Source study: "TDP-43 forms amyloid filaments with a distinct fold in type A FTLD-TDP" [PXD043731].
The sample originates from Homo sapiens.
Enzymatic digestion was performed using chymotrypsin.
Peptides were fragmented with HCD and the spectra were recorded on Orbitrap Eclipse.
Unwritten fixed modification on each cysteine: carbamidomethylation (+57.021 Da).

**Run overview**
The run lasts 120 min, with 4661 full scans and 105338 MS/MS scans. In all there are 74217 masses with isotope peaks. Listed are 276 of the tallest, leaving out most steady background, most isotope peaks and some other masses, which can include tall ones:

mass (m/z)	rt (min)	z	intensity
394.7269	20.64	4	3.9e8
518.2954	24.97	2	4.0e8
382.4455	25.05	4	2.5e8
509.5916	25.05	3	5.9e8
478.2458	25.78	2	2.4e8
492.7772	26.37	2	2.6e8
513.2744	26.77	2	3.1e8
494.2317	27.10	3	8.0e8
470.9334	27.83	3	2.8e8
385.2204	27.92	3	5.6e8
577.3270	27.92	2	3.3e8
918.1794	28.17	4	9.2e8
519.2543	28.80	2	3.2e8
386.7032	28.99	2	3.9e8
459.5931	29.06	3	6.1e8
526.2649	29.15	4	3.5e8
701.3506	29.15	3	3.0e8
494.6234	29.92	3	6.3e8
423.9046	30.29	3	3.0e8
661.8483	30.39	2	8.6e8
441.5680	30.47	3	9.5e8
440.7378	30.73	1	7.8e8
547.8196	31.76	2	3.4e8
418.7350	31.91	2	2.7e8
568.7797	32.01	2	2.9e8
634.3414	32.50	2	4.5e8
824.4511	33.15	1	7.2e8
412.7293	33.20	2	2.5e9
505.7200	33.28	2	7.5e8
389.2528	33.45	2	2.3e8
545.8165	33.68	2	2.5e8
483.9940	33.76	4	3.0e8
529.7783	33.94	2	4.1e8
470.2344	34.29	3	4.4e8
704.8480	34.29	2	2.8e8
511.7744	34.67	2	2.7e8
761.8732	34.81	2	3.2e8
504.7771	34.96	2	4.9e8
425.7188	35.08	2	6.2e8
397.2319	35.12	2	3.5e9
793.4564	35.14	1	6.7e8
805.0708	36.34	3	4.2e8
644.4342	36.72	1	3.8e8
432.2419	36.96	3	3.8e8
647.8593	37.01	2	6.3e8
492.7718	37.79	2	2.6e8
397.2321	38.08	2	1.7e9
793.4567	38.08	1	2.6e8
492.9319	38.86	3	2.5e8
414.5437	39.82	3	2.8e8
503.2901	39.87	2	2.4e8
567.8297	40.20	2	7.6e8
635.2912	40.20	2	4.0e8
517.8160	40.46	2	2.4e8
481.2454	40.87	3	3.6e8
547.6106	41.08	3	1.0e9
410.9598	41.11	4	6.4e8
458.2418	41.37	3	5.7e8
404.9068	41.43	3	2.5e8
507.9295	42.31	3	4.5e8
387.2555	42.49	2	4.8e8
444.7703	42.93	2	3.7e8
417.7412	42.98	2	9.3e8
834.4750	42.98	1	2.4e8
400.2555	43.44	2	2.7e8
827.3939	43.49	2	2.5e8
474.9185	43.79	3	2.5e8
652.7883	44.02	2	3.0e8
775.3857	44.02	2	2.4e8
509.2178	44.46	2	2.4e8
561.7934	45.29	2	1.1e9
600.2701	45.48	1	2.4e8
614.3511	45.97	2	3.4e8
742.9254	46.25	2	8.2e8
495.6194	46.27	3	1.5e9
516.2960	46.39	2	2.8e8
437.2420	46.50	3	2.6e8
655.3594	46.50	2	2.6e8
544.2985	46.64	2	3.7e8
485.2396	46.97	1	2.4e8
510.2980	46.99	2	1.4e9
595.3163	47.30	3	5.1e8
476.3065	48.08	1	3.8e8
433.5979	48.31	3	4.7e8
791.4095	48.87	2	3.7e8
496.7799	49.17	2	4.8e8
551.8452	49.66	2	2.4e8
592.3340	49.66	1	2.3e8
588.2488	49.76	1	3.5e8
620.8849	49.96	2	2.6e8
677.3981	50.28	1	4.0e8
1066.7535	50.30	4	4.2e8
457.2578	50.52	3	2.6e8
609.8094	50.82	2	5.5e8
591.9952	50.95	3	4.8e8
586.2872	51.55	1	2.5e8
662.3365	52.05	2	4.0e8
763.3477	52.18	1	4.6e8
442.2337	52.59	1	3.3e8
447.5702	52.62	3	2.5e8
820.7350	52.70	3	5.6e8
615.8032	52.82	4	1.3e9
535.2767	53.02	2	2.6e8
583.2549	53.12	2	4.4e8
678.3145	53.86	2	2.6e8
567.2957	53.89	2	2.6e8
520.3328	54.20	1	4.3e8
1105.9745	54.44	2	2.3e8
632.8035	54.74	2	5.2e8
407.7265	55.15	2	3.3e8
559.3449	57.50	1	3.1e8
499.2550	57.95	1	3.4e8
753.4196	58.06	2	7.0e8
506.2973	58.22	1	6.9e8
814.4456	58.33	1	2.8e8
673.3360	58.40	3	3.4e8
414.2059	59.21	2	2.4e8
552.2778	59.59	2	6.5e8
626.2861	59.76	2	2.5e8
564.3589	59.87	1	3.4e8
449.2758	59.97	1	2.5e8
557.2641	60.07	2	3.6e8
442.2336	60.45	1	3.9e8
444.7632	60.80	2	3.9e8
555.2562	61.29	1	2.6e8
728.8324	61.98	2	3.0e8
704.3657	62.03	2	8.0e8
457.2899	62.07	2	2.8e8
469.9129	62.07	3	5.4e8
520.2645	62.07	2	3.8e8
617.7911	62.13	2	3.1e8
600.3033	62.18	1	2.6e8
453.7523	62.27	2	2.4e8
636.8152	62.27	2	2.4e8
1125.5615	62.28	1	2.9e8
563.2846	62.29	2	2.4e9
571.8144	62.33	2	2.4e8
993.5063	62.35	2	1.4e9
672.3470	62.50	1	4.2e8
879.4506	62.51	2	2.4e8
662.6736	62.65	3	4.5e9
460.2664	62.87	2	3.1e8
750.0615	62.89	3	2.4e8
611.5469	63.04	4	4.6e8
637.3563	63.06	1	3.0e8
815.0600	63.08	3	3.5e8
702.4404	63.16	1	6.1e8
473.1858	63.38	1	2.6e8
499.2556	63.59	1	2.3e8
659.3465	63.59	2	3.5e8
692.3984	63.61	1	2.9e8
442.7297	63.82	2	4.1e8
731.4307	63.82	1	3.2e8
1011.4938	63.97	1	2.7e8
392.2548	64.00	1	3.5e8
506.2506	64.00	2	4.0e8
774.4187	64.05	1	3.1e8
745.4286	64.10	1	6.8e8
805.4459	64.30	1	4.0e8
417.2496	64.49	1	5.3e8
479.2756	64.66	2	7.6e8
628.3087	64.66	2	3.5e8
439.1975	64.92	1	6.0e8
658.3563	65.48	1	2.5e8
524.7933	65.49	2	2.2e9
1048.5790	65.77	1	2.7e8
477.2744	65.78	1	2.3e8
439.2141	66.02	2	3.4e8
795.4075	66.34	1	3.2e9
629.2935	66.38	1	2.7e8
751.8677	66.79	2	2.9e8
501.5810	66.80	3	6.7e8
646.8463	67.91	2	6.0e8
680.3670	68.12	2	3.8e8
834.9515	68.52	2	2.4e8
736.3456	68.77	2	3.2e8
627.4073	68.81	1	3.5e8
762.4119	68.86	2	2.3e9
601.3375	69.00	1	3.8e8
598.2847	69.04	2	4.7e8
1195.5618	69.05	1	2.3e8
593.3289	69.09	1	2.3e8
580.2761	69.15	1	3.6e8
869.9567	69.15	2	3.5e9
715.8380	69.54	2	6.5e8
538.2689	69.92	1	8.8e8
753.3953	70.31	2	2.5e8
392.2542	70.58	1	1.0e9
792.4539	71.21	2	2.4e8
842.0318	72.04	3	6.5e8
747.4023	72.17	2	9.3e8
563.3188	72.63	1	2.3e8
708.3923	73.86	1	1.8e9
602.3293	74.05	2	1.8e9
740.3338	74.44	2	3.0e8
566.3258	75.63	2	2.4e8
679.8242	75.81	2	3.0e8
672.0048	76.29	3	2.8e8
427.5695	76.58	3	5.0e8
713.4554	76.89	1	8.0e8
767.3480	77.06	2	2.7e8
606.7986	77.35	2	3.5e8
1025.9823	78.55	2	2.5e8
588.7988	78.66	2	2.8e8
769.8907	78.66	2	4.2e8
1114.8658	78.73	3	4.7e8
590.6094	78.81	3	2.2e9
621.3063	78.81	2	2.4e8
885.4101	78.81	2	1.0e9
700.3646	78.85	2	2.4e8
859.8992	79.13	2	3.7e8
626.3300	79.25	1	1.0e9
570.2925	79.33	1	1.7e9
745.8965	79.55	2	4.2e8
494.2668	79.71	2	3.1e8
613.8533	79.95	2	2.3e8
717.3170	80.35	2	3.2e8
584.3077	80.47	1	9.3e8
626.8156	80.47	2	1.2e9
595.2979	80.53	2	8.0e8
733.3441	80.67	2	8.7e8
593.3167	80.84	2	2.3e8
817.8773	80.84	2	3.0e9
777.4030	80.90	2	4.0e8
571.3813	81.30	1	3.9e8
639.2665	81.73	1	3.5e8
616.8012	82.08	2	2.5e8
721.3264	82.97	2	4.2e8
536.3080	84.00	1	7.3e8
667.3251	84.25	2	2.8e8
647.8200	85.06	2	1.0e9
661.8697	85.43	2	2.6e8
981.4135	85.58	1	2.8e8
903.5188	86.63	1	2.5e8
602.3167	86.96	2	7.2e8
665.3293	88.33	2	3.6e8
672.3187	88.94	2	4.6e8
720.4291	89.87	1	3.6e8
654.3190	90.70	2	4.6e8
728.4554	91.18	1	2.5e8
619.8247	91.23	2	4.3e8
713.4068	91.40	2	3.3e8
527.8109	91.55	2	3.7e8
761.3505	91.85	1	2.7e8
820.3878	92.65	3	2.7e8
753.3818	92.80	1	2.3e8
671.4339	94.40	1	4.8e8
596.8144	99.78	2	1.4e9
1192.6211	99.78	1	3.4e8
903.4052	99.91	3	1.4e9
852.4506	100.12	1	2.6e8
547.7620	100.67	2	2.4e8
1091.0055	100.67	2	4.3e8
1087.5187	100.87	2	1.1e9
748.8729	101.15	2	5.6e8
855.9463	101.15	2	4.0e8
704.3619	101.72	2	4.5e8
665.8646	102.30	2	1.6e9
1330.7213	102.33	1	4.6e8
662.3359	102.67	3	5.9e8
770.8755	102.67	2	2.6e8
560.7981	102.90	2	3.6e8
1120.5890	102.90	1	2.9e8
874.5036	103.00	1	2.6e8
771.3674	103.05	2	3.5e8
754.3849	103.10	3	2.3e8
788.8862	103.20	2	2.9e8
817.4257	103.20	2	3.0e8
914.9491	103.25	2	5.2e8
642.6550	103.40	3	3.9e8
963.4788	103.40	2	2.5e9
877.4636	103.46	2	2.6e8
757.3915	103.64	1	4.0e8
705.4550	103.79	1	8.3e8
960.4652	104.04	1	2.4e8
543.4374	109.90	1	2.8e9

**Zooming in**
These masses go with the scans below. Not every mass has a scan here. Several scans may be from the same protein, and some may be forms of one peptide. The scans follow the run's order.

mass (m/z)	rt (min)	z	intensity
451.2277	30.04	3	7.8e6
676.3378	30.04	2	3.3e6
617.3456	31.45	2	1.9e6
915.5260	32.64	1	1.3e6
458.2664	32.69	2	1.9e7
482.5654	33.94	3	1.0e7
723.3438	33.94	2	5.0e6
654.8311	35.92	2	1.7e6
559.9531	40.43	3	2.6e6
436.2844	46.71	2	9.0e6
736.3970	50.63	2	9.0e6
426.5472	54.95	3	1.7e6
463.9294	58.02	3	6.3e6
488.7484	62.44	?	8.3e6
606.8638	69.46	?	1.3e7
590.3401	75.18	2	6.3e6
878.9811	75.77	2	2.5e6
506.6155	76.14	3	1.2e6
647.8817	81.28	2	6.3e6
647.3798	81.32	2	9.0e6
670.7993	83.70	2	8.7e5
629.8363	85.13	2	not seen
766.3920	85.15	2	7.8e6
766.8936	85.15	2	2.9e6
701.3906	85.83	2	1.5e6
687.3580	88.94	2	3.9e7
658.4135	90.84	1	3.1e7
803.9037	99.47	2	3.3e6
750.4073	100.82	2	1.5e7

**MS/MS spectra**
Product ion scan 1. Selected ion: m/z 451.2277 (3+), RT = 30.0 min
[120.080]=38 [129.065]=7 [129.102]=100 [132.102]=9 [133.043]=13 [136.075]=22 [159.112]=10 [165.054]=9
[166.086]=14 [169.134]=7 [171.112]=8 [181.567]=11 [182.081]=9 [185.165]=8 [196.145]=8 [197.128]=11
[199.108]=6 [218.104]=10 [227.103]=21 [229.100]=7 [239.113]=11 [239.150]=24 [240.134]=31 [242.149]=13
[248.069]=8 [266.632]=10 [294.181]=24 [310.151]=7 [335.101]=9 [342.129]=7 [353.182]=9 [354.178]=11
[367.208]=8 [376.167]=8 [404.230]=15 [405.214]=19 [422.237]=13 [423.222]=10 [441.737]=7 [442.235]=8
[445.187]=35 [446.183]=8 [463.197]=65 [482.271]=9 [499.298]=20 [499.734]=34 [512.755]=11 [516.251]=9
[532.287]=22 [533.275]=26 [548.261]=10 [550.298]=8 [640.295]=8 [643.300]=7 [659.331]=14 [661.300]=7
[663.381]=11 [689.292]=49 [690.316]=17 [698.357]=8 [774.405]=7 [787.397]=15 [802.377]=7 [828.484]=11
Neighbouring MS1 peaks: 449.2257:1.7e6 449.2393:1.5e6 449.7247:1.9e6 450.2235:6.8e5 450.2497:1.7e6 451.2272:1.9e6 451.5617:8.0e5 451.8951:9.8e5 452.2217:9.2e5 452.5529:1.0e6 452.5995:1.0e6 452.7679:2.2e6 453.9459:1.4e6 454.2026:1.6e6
Proposed sequence: KSCSPELQQKF
Confidence: secure
Protein: Carbonyl reductase [NADPH] 1 (CBR1, P16152)
Labelled peaks: b4 (463.20), b6 (689.29), Imm-F (120.08), b4-H2O (445.19), y4-NH3 (533.28), y2 (294.18), y4-H2O (532.29), y3-NH3 (405.21), y3-H2O (404.23), y1 (166.09), y3 (422.24), Imm-C(cam) (133.04), y5 (663.38), SCS internal (335.10), b3 (376.17), y4 (550.30), b7 (802.38), a6 (661.30), b2-NH3 (199.11)

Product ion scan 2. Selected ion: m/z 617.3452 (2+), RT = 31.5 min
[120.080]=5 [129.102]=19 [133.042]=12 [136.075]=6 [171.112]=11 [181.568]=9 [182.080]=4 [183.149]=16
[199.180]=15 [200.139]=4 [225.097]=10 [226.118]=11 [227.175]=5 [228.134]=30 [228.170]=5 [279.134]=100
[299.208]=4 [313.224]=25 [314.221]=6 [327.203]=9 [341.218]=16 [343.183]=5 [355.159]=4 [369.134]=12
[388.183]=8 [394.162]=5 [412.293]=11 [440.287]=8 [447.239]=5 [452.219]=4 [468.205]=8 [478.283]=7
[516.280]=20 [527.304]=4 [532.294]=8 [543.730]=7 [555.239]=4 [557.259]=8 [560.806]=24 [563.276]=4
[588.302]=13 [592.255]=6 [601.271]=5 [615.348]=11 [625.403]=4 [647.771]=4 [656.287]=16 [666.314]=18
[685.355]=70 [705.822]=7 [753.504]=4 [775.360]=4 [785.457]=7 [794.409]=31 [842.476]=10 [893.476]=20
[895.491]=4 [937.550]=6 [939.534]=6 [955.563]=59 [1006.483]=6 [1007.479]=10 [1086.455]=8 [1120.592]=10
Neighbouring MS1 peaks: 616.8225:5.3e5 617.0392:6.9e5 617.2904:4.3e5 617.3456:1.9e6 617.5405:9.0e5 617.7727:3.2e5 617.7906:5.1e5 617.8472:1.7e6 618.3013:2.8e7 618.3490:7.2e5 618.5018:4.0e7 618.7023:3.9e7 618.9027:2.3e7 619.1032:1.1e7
Proposed sequence: LGGLVKGKSDPY
Confidence: secure
Protein: Extended synaptotagmin-1 (ESYT1, Q9BSJ8)
Labelled peaks: y2 (279.13), b10 (955.56), y7 (794.41), b3 (228.13), a4 (313.22), y11^2+ (560.81), y8 (893.48), y6 (666.31), b4 (341.22), a5 (412.29), b2 (171.11), y11 (1120.59), GGLV internal (327.20), b5 (440.29), y10^2+ (532.29), GKSD internal (388.18), b10^2+ (478.28), b10-H2O (937.55), y5-NH3 (592.26), KGK internal (314.22), Imm-Y (136.08), VK internal (228.17), y3 (394.16), y8^2+ (447.24), y1 (182.08), b8 (753.50), b7 (625.40), a3 (200.14)

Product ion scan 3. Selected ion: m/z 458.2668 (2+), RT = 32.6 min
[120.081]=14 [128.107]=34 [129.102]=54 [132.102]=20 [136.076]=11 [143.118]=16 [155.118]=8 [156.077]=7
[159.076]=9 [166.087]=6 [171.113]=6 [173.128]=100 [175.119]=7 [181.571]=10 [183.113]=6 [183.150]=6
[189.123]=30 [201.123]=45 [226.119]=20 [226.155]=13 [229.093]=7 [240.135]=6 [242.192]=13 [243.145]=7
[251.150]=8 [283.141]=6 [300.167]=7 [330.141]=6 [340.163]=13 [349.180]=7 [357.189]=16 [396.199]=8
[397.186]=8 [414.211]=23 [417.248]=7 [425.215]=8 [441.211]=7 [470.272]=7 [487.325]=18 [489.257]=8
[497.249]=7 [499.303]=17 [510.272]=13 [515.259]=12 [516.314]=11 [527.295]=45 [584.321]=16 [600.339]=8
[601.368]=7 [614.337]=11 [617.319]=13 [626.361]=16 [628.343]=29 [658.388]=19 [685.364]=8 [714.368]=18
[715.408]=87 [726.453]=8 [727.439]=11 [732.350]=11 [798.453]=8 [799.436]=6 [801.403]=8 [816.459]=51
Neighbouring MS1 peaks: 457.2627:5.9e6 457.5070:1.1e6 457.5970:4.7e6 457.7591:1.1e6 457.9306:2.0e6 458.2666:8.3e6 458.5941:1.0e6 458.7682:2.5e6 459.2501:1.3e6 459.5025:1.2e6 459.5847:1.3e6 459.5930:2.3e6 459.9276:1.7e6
Proposed sequence: VTGGNKGIGL
Confidence: secure
Protein: Carbonyl reductase [NADPH] 1 (CBR1, P16152)
Labelled peaks: a2 (173.13), y8 (715.41), y9 (816.46), b2 (201.12), y2 (189.12), y1 (132.10), y7 (658.39), y5 (487.33), GGNK internal (357.19), y9-H2O (798.45), GNK internal (300.17), y6 (601.37), GGN internal (229.09), TGGN internal (330.14), b3-H2O (240.14), y9-NH3 (799.44), y2-H2O (171.11), b2-H2O (183.11)

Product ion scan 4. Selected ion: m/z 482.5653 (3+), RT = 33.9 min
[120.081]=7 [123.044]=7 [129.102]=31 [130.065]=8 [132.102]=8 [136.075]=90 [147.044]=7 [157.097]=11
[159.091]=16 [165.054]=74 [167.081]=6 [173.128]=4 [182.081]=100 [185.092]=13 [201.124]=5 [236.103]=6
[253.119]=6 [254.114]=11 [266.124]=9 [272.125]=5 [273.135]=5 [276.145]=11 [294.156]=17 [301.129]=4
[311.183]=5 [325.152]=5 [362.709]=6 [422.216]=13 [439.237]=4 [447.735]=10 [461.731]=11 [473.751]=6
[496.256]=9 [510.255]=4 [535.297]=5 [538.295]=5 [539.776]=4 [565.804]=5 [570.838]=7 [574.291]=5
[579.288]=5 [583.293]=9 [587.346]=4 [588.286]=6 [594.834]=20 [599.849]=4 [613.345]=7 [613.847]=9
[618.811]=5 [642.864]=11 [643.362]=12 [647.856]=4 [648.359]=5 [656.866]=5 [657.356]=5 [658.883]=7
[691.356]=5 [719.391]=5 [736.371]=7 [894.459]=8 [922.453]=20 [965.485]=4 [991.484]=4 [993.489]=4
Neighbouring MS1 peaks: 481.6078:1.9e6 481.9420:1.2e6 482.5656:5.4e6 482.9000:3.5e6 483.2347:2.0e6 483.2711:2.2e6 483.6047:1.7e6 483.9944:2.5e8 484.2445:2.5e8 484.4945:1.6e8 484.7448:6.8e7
Proposed sequence: GVHQKEGWPSSAY
Confidence: secure
Protein: Carbonyl reductase [NADPH] 1 (CBR1, P16152)
Labelled peaks: y1 (182.08), Imm-Y (136.08), a2 (129.10), b8 (922.45), b3 (294.16), Imm-W (159.09), b4 (422.22), PS internal (185.09), b3-H2O (276.15), PSS-H2O internal (254.11), b2 (157.10), b8^2+ (461.73), HQ internal (266.12), a8 (894.46), b7 (736.37), y2 (253.12), PS-H2O internal (167.08), b11-H2O^2+ (588.29), PSS internal (272.13), b9^2+ (510.26)

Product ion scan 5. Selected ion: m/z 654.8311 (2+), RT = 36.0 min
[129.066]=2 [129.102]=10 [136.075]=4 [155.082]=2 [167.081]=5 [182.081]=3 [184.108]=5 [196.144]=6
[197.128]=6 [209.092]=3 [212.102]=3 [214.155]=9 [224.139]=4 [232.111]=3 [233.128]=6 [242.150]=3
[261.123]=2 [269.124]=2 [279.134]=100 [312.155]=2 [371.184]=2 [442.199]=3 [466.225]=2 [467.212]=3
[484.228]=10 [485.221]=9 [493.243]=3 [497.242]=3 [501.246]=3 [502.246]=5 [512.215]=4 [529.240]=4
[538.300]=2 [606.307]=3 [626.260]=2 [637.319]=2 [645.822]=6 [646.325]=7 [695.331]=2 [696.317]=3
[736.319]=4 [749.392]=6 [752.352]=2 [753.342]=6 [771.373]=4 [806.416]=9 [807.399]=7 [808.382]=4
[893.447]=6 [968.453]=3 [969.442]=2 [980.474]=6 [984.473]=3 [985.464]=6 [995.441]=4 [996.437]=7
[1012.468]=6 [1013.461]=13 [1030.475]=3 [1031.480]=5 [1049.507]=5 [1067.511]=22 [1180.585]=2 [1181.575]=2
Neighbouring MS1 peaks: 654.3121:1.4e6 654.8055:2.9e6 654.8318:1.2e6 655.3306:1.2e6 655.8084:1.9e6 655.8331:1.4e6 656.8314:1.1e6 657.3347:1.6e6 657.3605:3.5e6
Proposed sequence: QLSSSGPNSRLY
Confidence: secure
Protein: Extended synaptotagmin-1 (ESYT1, Q9BSJ8)
Labelled peaks: y10 (1067.51), y7 (806.42), a2 (214.16), p-NH3^2+ (646.33), b8-H2O (753.34), y9 (980.47), y8 (893.45), p-H2O^2+ (645.82), y6 (749.39), y10-H2O (1049.51), b2-H2O (224.14), b8 (771.37), Imm-Y (136.08), b2 (242.15), y1 (182.08), b3-NH3 (312.16), GPN internal (269.12), y11 (1180.59), y4 (538.30)

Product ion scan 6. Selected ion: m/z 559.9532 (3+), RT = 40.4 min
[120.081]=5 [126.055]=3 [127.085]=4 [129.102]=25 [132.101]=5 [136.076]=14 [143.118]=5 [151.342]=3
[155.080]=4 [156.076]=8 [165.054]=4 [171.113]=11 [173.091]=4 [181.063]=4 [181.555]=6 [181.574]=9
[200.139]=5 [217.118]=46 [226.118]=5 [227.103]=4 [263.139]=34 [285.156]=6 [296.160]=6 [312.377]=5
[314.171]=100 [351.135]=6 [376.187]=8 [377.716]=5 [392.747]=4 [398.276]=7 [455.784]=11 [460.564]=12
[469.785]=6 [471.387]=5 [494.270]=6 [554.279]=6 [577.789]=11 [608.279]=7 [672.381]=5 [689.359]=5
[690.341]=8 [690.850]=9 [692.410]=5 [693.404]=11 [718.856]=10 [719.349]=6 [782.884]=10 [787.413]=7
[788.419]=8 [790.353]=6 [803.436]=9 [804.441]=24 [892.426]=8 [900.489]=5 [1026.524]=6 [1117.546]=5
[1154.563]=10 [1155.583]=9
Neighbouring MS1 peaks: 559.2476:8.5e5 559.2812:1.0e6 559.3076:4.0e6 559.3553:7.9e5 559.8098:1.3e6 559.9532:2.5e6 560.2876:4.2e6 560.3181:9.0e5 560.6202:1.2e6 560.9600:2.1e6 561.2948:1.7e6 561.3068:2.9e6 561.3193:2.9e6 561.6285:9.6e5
Proposed sequence: LGAGPQGAQEVRNHPF
Confidence: probable
Protein: Ribosomal protein S6 kinase alpha-4 (RPS6KA4, O75676)
Labelled peaks: y2 (263.14), y10^2+ (577.79), b2 (171.11), y10 (1154.56), y15^2+ (782.88), y13^2+ (718.86), y12^2+ (690.34), b10-NH3 (892.43), p-NH3^3+ (554.28), y8 (1026.52), Imm-F (120.08), AGP internal (226.12), a2 (143.12)

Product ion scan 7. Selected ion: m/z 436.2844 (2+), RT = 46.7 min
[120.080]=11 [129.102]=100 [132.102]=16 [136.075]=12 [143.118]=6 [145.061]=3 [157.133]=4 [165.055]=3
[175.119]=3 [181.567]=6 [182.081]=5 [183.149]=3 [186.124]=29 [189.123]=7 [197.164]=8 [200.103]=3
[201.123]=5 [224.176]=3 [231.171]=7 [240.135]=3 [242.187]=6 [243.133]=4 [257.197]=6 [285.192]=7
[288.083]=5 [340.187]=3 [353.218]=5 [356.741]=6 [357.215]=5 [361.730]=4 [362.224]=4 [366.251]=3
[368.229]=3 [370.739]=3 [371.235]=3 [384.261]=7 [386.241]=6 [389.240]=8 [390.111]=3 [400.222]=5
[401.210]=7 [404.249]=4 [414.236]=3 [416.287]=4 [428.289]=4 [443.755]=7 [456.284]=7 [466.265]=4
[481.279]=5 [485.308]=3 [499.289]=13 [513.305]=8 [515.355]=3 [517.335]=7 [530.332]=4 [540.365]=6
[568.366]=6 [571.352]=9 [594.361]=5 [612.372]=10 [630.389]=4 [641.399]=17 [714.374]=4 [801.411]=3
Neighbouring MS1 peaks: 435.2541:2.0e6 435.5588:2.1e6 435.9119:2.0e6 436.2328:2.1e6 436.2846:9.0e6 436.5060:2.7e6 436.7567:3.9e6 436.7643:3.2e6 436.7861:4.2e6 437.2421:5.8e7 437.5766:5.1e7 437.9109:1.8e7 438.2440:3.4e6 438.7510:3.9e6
Proposed sequence: KLDVGKVL
Confidence: secure
Protein: Extended synaptotagmin-1 (ESYT1, Q9BSJ8)
Labelled peaks: b6 (641.40), y1 (132.10), y6-H2O (612.37), b5 (513.31), VGKV internal (384.26), b4 (456.28), y2 (231.17), VGK internal (285.19), b2 (242.19), DVGK internal (400.22), b3 (357.22), b7-NH3^2+ (362.22), y6 (630.39), y4 (416.29), b7-H2O^2+ (361.73), a4 (428.29), b7^2+ (370.74), b3-NH3 (340.19), y5 (515.36), a5 (485.31), b2-H2O (224.18)

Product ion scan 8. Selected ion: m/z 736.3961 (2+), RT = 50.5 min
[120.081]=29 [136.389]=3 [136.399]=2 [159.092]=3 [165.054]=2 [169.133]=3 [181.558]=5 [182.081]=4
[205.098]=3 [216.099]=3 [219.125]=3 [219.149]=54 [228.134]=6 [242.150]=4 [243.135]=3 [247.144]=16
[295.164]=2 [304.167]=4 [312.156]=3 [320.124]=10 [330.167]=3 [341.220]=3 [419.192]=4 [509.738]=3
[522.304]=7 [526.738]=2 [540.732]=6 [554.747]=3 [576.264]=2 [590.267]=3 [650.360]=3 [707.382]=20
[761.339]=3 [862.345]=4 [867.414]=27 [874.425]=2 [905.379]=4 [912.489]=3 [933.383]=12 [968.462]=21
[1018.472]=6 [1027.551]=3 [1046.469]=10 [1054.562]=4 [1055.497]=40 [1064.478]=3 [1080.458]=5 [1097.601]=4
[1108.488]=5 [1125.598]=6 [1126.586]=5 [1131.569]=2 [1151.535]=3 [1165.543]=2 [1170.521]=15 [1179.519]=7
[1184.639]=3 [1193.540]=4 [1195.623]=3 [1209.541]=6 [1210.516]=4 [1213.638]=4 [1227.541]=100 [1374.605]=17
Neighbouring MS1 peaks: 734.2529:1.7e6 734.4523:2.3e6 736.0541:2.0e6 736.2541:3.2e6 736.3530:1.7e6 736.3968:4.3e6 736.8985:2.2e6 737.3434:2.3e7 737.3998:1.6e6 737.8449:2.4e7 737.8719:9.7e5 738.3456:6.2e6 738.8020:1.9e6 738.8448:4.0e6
Proposed sequence: INIQTRGEAAASQL
Confidence: probable
Protein: ATP synthase mitochondrial F1 complex assembly factor 1 (ATPAF1, Q5TC12)
Labelled peaks: b2 (228.13), b11 (1125.60), a11 (1097.60), y2-H2O (242.15), b10 (1054.56), y2-NH3 (243.14), y3-NH3 (330.17), b3 (341.22), b8 (912.49), y11 (1131.57)
Likely also present: VFGDSTCGQRAIY, 2+, precursor 737.34. Ions: y1 (182.08), b2 (247.14), y2 (295.16), b3 (304.17), b4 (419.19), y4 (522.30), y5 (650.36), y6 (707.38), y7 (867.41), y8 (968.46), y9 (1055.50), b10 (1108.49), y10 (1170.52), b11 (1179.52), y11 (1227.54), y12 (1374.61)

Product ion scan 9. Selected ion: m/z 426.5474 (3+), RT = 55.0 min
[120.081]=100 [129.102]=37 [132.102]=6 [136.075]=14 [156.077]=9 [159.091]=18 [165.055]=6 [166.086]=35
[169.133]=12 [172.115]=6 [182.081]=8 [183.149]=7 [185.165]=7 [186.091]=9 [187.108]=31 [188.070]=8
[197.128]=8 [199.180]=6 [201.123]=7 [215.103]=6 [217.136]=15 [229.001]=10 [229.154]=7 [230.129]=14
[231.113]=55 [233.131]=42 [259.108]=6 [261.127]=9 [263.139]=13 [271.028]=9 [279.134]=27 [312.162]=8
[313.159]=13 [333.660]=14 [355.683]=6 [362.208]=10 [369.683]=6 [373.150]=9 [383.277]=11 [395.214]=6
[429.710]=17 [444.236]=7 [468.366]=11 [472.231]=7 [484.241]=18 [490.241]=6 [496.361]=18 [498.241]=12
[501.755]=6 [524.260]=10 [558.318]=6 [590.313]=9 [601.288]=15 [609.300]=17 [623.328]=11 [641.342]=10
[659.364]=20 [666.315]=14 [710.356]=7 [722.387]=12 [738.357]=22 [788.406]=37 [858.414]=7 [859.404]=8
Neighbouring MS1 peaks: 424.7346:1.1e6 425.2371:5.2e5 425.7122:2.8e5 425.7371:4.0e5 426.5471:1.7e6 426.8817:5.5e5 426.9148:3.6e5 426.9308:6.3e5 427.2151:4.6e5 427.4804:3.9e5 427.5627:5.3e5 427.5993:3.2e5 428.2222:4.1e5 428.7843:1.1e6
Proposed sequence: QFDVETRHVF
Confidence: secure
Protein: WD repeat and FYVE domain-containing protein 2 (WDFY2, Q96P53)
Labelled peaks: Imm-F (120.08), y6 (788.41), y1 (166.09), y5 (659.36), b7-H2O^2+ (429.71), b8-H2O^2+ (498.24), ETRH internal (524.26), b3-H2O (373.15), b7-NH3 (859.40), y7^2+ (444.24), b7-H2O (858.41), y4 (558.32), TRH internal (395.21), b2-NH3 (259.11), y8^2+ (501.76)

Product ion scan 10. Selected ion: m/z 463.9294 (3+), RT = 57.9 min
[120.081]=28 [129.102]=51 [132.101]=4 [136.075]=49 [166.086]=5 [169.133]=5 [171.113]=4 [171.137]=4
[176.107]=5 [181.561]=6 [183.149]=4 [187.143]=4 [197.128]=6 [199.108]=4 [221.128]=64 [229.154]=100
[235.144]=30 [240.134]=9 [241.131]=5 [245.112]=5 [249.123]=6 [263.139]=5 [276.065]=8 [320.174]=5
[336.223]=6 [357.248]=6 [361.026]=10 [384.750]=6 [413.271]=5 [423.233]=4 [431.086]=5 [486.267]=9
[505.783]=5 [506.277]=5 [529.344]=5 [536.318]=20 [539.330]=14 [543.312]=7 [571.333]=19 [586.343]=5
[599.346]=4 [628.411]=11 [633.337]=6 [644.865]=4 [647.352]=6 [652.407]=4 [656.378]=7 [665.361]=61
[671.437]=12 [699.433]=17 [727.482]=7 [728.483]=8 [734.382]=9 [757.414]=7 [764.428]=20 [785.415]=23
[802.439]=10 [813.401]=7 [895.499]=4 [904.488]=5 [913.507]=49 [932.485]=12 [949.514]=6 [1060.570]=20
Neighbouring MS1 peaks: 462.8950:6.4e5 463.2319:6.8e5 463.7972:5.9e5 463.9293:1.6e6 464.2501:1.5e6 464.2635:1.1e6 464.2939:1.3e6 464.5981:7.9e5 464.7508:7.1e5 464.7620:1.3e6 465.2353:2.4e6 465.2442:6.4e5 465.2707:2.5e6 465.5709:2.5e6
Proposed sequence: TFTRVELGEKPL
Confidence: secure
Protein: Extended synaptotagmin-1 (ESYT1, Q9BSJ8)
Labelled peaks: y2 (229.15), a2 (221.13), Imm-F (120.08), y10^2+ (571.33), TRVE internal (486.27), b6 (734.38), y5 (543.31), b2 (249.12), y3 (357.25), b4 (506.28), b8 (904.49), y11^2+ (644.87), y1 (132.10)

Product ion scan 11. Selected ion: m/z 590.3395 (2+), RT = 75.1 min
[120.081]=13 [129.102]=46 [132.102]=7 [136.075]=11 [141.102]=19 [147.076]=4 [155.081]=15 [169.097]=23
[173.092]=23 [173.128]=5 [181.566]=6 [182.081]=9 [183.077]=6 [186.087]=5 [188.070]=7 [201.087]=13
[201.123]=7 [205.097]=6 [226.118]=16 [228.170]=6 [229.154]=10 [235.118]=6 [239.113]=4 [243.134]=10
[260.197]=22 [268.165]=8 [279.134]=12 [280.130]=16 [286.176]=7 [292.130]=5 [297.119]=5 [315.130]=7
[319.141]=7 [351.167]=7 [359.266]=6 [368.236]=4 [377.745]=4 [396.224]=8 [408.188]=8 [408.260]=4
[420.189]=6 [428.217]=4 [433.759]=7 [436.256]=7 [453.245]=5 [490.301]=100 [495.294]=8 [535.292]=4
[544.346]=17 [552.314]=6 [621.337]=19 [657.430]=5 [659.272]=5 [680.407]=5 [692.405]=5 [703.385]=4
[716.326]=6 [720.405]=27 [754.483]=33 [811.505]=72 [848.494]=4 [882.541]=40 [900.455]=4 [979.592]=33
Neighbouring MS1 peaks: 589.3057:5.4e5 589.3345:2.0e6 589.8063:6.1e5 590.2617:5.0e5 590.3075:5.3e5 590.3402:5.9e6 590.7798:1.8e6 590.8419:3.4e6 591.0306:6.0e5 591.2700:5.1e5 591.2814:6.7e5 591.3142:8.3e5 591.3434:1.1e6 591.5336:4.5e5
Proposed sequence: EAPAGPLGQVKL
Confidence: secure
Protein: Extended synaptotagmin-1 (ESYT1, Q9BSJ8)
Labelled peaks: y10^2+ (490.30), y8 (811.51), y9 (882.54), y10 (979.59), y7 (754.48), a2 (173.09), AP internal (169.10), y2 (260.20), AP-CO internal (141.10), y5 (544.35), PAG internal (226.12), b3-H2O (280.13), GP internal (155.08), b2 (201.09), GPL internal (268.17), PLGQ internal (396.22), b5-H2O (408.19), PLGQV internal (495.29), y1 (132.10), b4-H2O (351.17), PAGPL internal (436.26), b2-H2O (183.08), VK internal (228.17), y3 (359.27), GQ internal (186.09), y6 (657.43), y7^2+ (377.75)

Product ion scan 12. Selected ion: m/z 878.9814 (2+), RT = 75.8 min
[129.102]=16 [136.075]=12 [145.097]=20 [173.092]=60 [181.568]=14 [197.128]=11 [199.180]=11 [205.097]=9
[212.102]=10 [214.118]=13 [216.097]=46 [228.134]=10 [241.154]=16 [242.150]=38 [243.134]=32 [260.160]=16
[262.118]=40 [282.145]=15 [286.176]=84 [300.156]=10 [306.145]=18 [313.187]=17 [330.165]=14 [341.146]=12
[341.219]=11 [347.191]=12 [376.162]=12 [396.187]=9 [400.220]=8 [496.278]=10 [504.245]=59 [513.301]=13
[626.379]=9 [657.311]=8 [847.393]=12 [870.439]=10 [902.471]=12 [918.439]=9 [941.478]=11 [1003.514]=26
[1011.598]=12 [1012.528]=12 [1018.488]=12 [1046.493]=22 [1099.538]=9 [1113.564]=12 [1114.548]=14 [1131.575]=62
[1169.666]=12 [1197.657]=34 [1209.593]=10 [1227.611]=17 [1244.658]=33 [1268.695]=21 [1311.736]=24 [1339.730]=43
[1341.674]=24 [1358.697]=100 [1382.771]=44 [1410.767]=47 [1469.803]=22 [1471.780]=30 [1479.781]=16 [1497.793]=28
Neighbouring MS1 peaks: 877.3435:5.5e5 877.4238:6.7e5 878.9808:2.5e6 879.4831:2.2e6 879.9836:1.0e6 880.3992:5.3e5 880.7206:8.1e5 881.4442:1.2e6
Relative to scan 8, the neutral mass is about 285.17 Da heavier. Shared peaks include that scan's y11. Shifted by that mass: that scan's b2 to 513.30 (b5 here), b8 to 1197.66 (b11 here), b10 to 1339.73 (b13 here), b11 to 1410.77 (b14 here).
Proposed sequence: TALINIQTRGEAAASQL
Confidence: secure
Protein: ATP synthase mitochondrial F1 complex assembly factor 1 (ATPAF1, Q5TC12)
Labelled peaks: y13 (1358.70), b3 (286.18), y11 (1131.58), b2 (173.09), b14 (1410.77), SQ internal (216.10), a14 (1382.77), b13 (1339.73), y2-H2O (242.15), b11 (1197.66), y12 (1244.66), y2-NH3 (243.13), y14 (1471.78), b15 (1497.79), y10 (1003.51), y13-NH3 (1341.67), a13 (1311.74), a15 (1469.80), b12 (1268.70), a2 (145.10), y2 (260.16), b15-H2O (1479.78), y3-NH3 (330.17), y11-NH3 (1114.55), AAA internal (214.12), b5 (513.30), y9 (902.47), y3 (347.19), a11 (1169.67), b9 (1011.60), y11-H2O (1113.56), LIN internal (341.22), b5-NH3 (496.28), IN internal (228.13), y4-H2O (400.22)

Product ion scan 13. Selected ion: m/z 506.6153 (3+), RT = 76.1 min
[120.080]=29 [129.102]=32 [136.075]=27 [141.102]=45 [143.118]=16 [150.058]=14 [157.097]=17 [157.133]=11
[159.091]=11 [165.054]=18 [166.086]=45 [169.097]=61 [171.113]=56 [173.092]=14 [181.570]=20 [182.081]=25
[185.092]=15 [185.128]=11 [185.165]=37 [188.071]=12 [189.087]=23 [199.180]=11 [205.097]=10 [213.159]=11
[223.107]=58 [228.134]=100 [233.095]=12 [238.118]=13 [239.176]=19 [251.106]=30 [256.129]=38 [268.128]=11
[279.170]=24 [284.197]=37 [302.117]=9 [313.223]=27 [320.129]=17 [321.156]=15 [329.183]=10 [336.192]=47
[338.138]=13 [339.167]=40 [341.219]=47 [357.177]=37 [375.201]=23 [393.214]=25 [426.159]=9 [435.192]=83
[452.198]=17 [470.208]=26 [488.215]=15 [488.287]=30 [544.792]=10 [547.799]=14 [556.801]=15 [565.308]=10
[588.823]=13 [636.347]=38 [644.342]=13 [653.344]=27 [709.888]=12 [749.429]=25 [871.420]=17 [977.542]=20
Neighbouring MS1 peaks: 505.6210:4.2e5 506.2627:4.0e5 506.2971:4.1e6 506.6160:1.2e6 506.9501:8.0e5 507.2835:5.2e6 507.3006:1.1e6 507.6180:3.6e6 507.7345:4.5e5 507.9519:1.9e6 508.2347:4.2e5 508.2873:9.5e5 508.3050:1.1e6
Proposed sequence: VLEAQDLIAKDRF
Confidence: secure
Protein: Extended synaptotagmin-1 (ESYT1, Q9BSJ8)
Labelled peaks: y1 (166.09), y5 (636.35), a2 (185.17), Imm-F (120.08), y11^2+ (653.34), y6 (749.43), y8 (977.54), y10^2+ (588.82), y11-H2O^2+ (644.34), y12^2+ (709.89), b2 (213.16), y9-NH3^2+ (544.79), y4 (565.31)

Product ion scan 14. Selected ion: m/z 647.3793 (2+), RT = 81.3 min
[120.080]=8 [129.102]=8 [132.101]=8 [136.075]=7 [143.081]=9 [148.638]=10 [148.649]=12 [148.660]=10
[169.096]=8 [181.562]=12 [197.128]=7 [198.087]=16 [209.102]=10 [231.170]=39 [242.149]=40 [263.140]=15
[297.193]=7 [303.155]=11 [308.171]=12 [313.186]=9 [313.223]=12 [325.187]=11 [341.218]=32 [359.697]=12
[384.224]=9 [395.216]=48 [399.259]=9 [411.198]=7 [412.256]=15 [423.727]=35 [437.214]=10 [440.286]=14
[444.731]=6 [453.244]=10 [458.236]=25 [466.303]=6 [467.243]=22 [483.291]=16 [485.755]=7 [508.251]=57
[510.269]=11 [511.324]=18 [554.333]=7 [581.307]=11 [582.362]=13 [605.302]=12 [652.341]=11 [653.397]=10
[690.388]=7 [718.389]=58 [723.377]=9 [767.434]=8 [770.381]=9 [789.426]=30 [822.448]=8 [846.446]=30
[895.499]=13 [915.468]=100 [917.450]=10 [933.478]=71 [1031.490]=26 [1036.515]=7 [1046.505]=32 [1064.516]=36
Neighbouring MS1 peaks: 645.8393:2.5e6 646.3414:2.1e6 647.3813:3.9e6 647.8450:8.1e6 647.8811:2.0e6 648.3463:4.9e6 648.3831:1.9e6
Proposed sequence: AAVVVAAAGGAGPAVL
Confidence: secure
Protein: ATP synthase mitochondrial F1 complex assembly factor 1 (ATPAF1, Q5TC12)
Labelled peaks: b3 (242.15), y2 (231.17), b4 (341.22), b6 (511.32), b5 (440.29), b7 (582.36), b12 (895.50), a4 (313.22), b8 (653.40), b2 (143.08), y4 (399.26), y1 (132.10), b10 (767.43)

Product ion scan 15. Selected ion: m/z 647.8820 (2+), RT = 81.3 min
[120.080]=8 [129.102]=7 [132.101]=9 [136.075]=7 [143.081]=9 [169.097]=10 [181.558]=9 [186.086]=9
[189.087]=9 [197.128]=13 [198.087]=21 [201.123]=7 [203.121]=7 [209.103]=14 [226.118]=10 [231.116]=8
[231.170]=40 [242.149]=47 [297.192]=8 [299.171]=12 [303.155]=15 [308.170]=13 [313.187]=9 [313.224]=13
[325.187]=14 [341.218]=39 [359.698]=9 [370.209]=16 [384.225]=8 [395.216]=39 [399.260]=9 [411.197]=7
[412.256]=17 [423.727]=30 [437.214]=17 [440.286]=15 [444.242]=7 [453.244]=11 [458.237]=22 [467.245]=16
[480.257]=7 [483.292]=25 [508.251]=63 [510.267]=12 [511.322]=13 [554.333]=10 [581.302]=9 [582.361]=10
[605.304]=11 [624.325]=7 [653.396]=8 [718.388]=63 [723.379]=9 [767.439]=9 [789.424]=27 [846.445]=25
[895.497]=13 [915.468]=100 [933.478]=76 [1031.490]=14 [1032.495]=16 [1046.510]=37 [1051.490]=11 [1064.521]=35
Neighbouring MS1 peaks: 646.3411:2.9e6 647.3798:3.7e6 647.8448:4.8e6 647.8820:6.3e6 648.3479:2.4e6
Proposed sequence: AAVVVAAAGGAGPAVL picked at isotope +1
Confidence: secure
Protein: ATP synthase mitochondrial F1 complex assembly factor 1 (ATPAF1, Q5TC12)
Labelled peaks: b3 (242.15), y2 (231.17), b4 (341.22), b5 (440.29), b12 (895.50), b6 (511.32), a4 (313.22), b7 (582.36), y4 (399.26), y1 (132.10), b10 (767.44), b2 (143.08), b8 (653.40)

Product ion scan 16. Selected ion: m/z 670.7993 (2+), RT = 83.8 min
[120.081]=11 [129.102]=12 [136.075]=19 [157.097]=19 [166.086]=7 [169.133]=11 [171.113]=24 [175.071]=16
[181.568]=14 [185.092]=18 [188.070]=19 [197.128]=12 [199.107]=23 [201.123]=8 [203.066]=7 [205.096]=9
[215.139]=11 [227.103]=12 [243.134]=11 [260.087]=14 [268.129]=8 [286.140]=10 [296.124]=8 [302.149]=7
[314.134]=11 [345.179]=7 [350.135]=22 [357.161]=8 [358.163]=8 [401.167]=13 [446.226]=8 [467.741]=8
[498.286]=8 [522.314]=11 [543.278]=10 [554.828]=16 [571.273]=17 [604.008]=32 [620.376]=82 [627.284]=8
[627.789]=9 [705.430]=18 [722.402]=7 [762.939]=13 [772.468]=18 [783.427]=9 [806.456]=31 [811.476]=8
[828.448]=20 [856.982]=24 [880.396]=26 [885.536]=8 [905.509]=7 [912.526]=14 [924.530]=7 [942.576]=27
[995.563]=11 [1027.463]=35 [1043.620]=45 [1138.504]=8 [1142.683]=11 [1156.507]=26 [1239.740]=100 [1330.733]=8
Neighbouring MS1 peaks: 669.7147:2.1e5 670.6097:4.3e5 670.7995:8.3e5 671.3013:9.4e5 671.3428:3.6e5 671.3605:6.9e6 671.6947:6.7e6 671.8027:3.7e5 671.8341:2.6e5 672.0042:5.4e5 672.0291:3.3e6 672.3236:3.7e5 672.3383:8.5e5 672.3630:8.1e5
Proposed sequence: SPEFNERFEW
Confidence: secure
Protein: Extended synaptotagmin-1 (ESYT1, Q9BSJ8)
Labelled peaks: y7 (1027.46), y6 (880.40), y8 (1156.51), a2 (157.10), b2 (185.09), b3 (314.13), Imm-F (120.08), a3 (286.14), y1 (205.10), y9^2+ iso1 (627.79), y8-H2O (1138.50), y9^2+ (627.28), b3-H2O (296.12)

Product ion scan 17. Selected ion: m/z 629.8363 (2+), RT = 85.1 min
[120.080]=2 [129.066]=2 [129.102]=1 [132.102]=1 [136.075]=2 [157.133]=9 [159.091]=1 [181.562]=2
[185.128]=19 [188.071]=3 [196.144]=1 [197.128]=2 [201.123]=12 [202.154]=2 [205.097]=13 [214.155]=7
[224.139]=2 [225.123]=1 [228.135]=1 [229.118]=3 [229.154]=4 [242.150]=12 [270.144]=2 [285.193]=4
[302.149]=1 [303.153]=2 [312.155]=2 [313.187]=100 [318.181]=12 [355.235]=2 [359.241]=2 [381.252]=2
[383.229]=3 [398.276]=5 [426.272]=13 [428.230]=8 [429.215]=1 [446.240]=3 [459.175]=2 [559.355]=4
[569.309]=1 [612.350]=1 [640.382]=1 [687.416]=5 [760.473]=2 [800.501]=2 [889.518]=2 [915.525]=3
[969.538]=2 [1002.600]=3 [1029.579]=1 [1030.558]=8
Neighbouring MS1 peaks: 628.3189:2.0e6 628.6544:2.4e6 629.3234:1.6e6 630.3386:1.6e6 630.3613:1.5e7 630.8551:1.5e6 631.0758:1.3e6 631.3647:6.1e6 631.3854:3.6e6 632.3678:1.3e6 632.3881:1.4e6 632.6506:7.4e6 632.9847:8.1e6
Proposed sequence: DIDDLQSIRAL
Confidence: probable
Protein: Carbonyl reductase [NADPH] 1 (CBR1, P16152) (or a close relative)
Labelled peaks: y2-H2O (185.13), a2 (201.12), y9 (1030.56), y6 (687.42), y5 (559.36), b2 (229.12), y8 (915.53), y7 (800.50), b4 (459.18), y3 (359.24), y1 (132.10)

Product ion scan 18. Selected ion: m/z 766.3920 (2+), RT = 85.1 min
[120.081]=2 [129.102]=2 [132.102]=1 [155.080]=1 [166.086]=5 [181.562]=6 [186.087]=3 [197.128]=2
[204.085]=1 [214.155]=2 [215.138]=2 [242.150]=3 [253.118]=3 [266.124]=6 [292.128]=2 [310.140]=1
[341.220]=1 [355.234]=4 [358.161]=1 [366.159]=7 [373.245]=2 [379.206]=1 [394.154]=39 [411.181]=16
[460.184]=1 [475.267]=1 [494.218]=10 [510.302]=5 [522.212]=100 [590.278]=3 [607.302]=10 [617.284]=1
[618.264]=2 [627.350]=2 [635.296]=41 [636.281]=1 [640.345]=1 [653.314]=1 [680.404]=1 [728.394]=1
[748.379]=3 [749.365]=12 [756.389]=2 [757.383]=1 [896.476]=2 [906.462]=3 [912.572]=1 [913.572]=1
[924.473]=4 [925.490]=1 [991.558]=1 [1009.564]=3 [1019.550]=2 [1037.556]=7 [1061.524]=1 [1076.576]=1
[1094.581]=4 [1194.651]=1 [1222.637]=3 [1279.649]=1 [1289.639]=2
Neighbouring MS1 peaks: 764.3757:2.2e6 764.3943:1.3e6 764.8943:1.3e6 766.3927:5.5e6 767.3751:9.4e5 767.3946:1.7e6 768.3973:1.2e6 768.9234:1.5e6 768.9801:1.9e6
Proposed sequence: ELDLREPALGQGSF
Confidence: probable
Protein: Ribosomal protein S6 kinase alpha-4 (RPS6KA4, O75676)
Labelled peaks: b9 (1037.56), y1 (166.09), b8 (924.47), b10 (1094.58), b11 (1222.64), a9 (1009.56), b8-H2O (906.46), y2 (253.12), a2 (215.14), b6 (756.39), y12 (1289.64), y3-H2O (292.13), a8 (896.48), Imm-F (120.08), b9-H2O (1019.55), b5 (627.35), a6 (728.39), b10-H2O (1076.58), p-H2O^2+ (757.38), b12^2+ (640.35), a11 (1194.65), b12 (1279.65), b3 (358.16), y10 (1061.52), y3 (310.14)

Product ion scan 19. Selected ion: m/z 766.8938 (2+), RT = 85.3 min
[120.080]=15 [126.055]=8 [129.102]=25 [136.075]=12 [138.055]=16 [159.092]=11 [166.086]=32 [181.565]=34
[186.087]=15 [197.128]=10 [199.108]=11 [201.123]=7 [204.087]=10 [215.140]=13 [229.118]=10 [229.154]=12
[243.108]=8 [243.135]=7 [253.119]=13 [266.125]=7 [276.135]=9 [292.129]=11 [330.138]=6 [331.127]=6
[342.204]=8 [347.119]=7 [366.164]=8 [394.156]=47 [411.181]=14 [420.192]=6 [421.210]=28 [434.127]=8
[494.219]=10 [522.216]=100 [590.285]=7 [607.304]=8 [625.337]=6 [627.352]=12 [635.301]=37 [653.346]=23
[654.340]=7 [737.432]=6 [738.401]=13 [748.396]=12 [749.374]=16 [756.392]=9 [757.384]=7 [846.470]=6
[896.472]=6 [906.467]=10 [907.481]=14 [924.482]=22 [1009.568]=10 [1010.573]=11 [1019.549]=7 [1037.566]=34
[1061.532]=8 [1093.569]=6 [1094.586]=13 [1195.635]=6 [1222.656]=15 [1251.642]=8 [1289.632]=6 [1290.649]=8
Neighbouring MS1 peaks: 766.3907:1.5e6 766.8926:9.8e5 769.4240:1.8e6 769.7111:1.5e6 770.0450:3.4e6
Proposed sequence: ELDLREPALGQGSF picked at isotope +1
Confidence: secure
Protein: Ribosomal protein S6 kinase alpha-4 (RPS6KA4, O75676)
Labelled peaks: b9 (1037.57), y1 (166.09), b8 (924.48), Imm-F (120.08), b11 (1222.66), y2 (253.12), a2 (215.14), b10 (1094.59), b5 (627.35), a9 iso1 (1010.57), y3-H2O (292.13), a9 (1009.57), b8-H2O (906.47), b6 (756.39), LDL internal (342.20), y10 (1061.53), GQG internal (243.11), b9-H2O (1019.55), p-H2O^2+ (757.38), b2 (243.14), y4-H2O (420.19)

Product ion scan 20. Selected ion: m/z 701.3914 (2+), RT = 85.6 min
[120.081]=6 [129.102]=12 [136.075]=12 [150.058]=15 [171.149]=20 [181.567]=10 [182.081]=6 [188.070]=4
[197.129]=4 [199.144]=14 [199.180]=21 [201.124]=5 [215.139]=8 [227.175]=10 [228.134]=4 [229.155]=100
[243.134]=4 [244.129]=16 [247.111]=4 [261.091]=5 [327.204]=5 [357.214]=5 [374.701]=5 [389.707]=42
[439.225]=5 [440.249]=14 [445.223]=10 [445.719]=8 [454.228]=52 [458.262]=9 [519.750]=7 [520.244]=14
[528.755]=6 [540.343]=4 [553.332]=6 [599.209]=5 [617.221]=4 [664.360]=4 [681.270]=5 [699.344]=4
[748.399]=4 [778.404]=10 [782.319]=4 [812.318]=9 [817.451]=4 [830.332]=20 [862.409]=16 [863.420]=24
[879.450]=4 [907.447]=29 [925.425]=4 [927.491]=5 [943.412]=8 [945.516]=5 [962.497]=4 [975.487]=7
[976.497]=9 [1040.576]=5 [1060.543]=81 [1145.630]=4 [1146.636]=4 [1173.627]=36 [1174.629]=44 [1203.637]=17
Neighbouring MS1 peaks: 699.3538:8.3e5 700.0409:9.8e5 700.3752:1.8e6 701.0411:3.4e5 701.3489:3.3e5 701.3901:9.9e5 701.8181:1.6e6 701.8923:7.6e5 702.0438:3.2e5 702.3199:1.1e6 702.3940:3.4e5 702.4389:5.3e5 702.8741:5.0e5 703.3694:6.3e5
Proposed sequence: VVYLDRAQDLPL
Confidence: secure
Protein: Extended synaptotagmin-1 (ESYT1, Q9BSJ8)
Labelled peaks: y2 (229.16), b9 (1060.54), QDLP internal (454.23), b10 iso1 (1174.63), b10 (1173.63), a2 (171.15), y10 (1203.64), b2 (199.14), Imm-Y (136.08), b8 (945.52), y9 (1040.58), y8 (927.49), a10 iso1 (1146.64), a10 (1145.63), b7 (817.45)

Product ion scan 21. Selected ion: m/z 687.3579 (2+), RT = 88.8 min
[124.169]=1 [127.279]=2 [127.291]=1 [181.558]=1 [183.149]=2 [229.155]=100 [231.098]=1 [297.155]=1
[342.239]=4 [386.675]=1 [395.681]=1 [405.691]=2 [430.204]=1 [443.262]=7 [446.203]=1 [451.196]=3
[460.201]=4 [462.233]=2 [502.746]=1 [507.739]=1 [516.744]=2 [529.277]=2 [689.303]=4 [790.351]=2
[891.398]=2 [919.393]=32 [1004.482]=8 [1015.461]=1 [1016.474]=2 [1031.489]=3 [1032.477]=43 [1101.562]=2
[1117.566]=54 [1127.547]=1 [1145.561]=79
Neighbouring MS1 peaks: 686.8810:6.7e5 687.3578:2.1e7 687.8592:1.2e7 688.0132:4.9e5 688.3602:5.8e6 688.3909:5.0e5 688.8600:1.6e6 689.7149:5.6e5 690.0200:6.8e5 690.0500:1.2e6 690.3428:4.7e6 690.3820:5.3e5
Proposed sequence: GTRDVCTELLPL
Confidence: secure
Protein: Carbonyl reductase [NADPH] 1 (CBR1, P16152)
Labelled peaks: y2 (229.16), b10 (1145.56), a10 (1117.57), b9 (1032.48), b8 (919.39), a9 (1004.48), b8^2+ (460.20), b6 (689.30), y3 (342.24), b8-H2O^2+ (451.20), b7 (790.35), b5 (529.28), a8 (891.40), b9^2+ (516.74), TE internal (231.10), b10-H2O (1127.55), b9-H2O^2+ (507.74), b4 (430.20), b7^2+ (395.68), b7-H2O^2+ (386.68)

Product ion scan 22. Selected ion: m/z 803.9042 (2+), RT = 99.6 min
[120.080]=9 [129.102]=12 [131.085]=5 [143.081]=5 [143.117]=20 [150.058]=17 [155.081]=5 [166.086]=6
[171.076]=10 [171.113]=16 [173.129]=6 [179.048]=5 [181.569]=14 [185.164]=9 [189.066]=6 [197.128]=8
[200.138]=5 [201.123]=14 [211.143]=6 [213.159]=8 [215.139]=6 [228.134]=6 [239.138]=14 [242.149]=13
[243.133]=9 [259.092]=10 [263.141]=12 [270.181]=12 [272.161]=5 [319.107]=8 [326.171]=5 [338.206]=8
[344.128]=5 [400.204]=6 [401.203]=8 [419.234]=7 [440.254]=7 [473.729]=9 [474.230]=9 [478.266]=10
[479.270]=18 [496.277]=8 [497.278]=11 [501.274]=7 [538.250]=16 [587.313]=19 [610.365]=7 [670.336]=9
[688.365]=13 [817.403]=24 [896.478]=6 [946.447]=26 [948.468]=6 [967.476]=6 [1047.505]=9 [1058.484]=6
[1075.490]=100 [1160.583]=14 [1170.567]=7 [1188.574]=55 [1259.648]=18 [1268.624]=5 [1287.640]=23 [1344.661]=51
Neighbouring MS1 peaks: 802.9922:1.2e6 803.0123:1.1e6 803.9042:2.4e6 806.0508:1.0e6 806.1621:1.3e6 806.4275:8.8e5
Proposed sequence: RSETITEEELVGLM
Confidence: secure
Protein: Carbonyl reductase [NADPH] 1 (CBR1, P16152)
Labelled peaks: b9 (1075.49), b10 (1188.57), b12 (1344.66), b8 (946.45), b7 (817.40), b11 (1287.64), GL-CO internal (143.12), b5 (587.31), a11 (1259.65), y1 (150.06), GL internal (171.11), b9^2+ (538.25), a10 (1160.58), b6 (688.37), y2 (263.14), LVG internal (270.18), EE internal (259.09), b4 (474.23), b8^2+ (473.73), LV-CO internal (185.16), EL internal (243.13), LV internal (213.16), TI-H2O internal (197.13), b10-H2O (1170.57), y4 (419.23), b7-H2O^2+ (400.20), TI internal (215.14)

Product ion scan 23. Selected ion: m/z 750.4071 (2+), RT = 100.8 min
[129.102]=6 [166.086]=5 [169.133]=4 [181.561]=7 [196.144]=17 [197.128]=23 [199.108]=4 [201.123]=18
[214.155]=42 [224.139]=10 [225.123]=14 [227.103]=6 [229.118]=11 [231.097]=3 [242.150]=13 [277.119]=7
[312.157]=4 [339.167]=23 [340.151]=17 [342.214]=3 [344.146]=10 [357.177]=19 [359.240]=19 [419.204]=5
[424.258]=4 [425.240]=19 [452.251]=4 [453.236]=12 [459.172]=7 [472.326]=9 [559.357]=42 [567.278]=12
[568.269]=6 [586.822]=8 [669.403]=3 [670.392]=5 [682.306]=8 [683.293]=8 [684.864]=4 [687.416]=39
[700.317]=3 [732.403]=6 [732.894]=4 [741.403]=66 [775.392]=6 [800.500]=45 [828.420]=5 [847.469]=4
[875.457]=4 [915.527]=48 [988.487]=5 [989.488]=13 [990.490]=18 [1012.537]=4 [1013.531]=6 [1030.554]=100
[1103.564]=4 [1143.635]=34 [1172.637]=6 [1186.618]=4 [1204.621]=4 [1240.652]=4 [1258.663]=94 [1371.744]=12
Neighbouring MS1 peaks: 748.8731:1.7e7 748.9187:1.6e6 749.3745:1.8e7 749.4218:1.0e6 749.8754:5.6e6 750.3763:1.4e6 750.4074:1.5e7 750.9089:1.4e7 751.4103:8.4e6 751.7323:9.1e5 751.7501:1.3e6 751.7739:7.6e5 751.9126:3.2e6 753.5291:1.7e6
Compared with scan 17, this peptide measures about 241.14 Da heavier. Shared peaks include that scan's y3, y5, y6, y7, y8 and y9. Moved by the same mass: that scan's b4 to 700.32 (b6 here).
Proposed sequence: QLDIDDLQSIRAL
Confidence: secure
Protein: Carbonyl reductase [NADPH] 1 (CBR1, P16152) (or a close relative)
Labelled peaks: y9 (1030.55), y11 (1258.66), p-H2O^2+ (741.40), y8 (915.53), y7 (800.50), a2 (214.16), y5 (559.36), y6 (687.42), y10 (1143.64), b3-H2O (339.17), b3 (357.18), y3 (359.24), SI internal (201.12), b3-NH3 (340.15), b2-NH3 (225.12), b2 (242.15), b4-NH3 (453.24), y12 (1371.74), b5-H2O (567.28), LD internal (229.12), DID internal (344.15), b2-H2O (224.14), y4 (472.33), b6-H2O (682.31), b6-NH3 (683.29), DIDD internal (459.17), y9-NH3 (1013.53), y6-NH3 (670.39), y9-H2O (1012.54), b4-H2O (452.25), y11-H2O (1240.65), b12^2+ (684.86), y6-H2O (669.40), b6 (700.32), y3-NH3 (342.21)

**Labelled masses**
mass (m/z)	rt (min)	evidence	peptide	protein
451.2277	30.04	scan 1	KSCSPELQQKF	CBR1
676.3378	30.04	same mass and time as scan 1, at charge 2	KSCSPELQQKF	CBR1
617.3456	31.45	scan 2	LGGLVKGKSDPY	ESYT1
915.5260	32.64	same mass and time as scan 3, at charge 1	VTGGNKGIGL	CBR1
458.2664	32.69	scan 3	VTGGNKGIGL	CBR1
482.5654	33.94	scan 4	GVHQKEGWPSSAY	CBR1
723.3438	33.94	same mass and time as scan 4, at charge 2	GVHQKEGWPSSAY	CBR1
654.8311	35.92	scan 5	QLSSSGPNSRLY	ESYT1
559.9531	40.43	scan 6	LGAGPQGAQEVRNHPF	RPS6KA4
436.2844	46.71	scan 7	KLDVGKVL	ESYT1
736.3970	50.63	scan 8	INIQTRGEAAASQL	ATPAF1
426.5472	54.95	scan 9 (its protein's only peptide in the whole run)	QFDVETRHVF	WDFY2 (rests on one peptide)
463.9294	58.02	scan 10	TFTRVELGEKPL	ESYT1
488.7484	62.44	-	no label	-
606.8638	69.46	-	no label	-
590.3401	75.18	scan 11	EAPAGPLGQVKL	ESYT1
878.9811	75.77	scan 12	TALINIQTRGEAAASQL	ATPAF1
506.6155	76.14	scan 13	VLEAQDLIAKDRF	ESYT1
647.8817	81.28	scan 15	AAVVVAAAGGAGPAVL picked at isotope +1	ATPAF1
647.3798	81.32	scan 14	AAVVVAAAGGAGPAVL	ATPAF1
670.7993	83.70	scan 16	SPEFNERFEW	ESYT1
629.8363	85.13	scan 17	DIDDLQSIRAL	CBR1 (or a close relative)
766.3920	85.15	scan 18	ELDLREPALGQGSF	RPS6KA4
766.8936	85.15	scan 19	ELDLREPALGQGSF picked at isotope +1	RPS6KA4
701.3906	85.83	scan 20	VVYLDRAQDLPL	ESYT1
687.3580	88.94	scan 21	GTRDVCTELLPL	CBR1
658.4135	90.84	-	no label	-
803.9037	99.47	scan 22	RSETITEEELVGLM	CBR1
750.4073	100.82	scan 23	QLDIDDLQSIRAL	CBR1 (or a close relative)

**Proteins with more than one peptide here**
- Scans 1, 3, 4, 17, 21, 22 and 23: 7 peptides of Carbonyl reductase [NADPH] 1 (CBR1, P16152). These scans cover residues 10-19, 61-73, 117-128, 148-172 and 182-194 of its 277 residues. 2 of the peptides could also come from a close relative.
- Scans 2, 5, 7, 10, 11, 13, 16 and 20: 8 peptides of Extended synaptotagmin-1 (ESYT1, Q9BSJ8). These scans cover residues 180-191, 417-424, 481-492, 577-588, 653-677, 966-977 and 1034-1043 of its 1104 residues.
- Scans 6, 18 and 19: 2 peptides of Ribosomal protein S6 kinase alpha-4 (RPS6KA4, O75676). These scans cover residues 285-300 and 409-422 of its 772 residues.
- Scans 8, 12, 14 and 15: 3 peptides of ATP synthase mitochondrial F1 complex assembly factor 1 (ATPAF1, Q5TC12). These scans cover residues 2-17 and 222-238 of its 328 residues.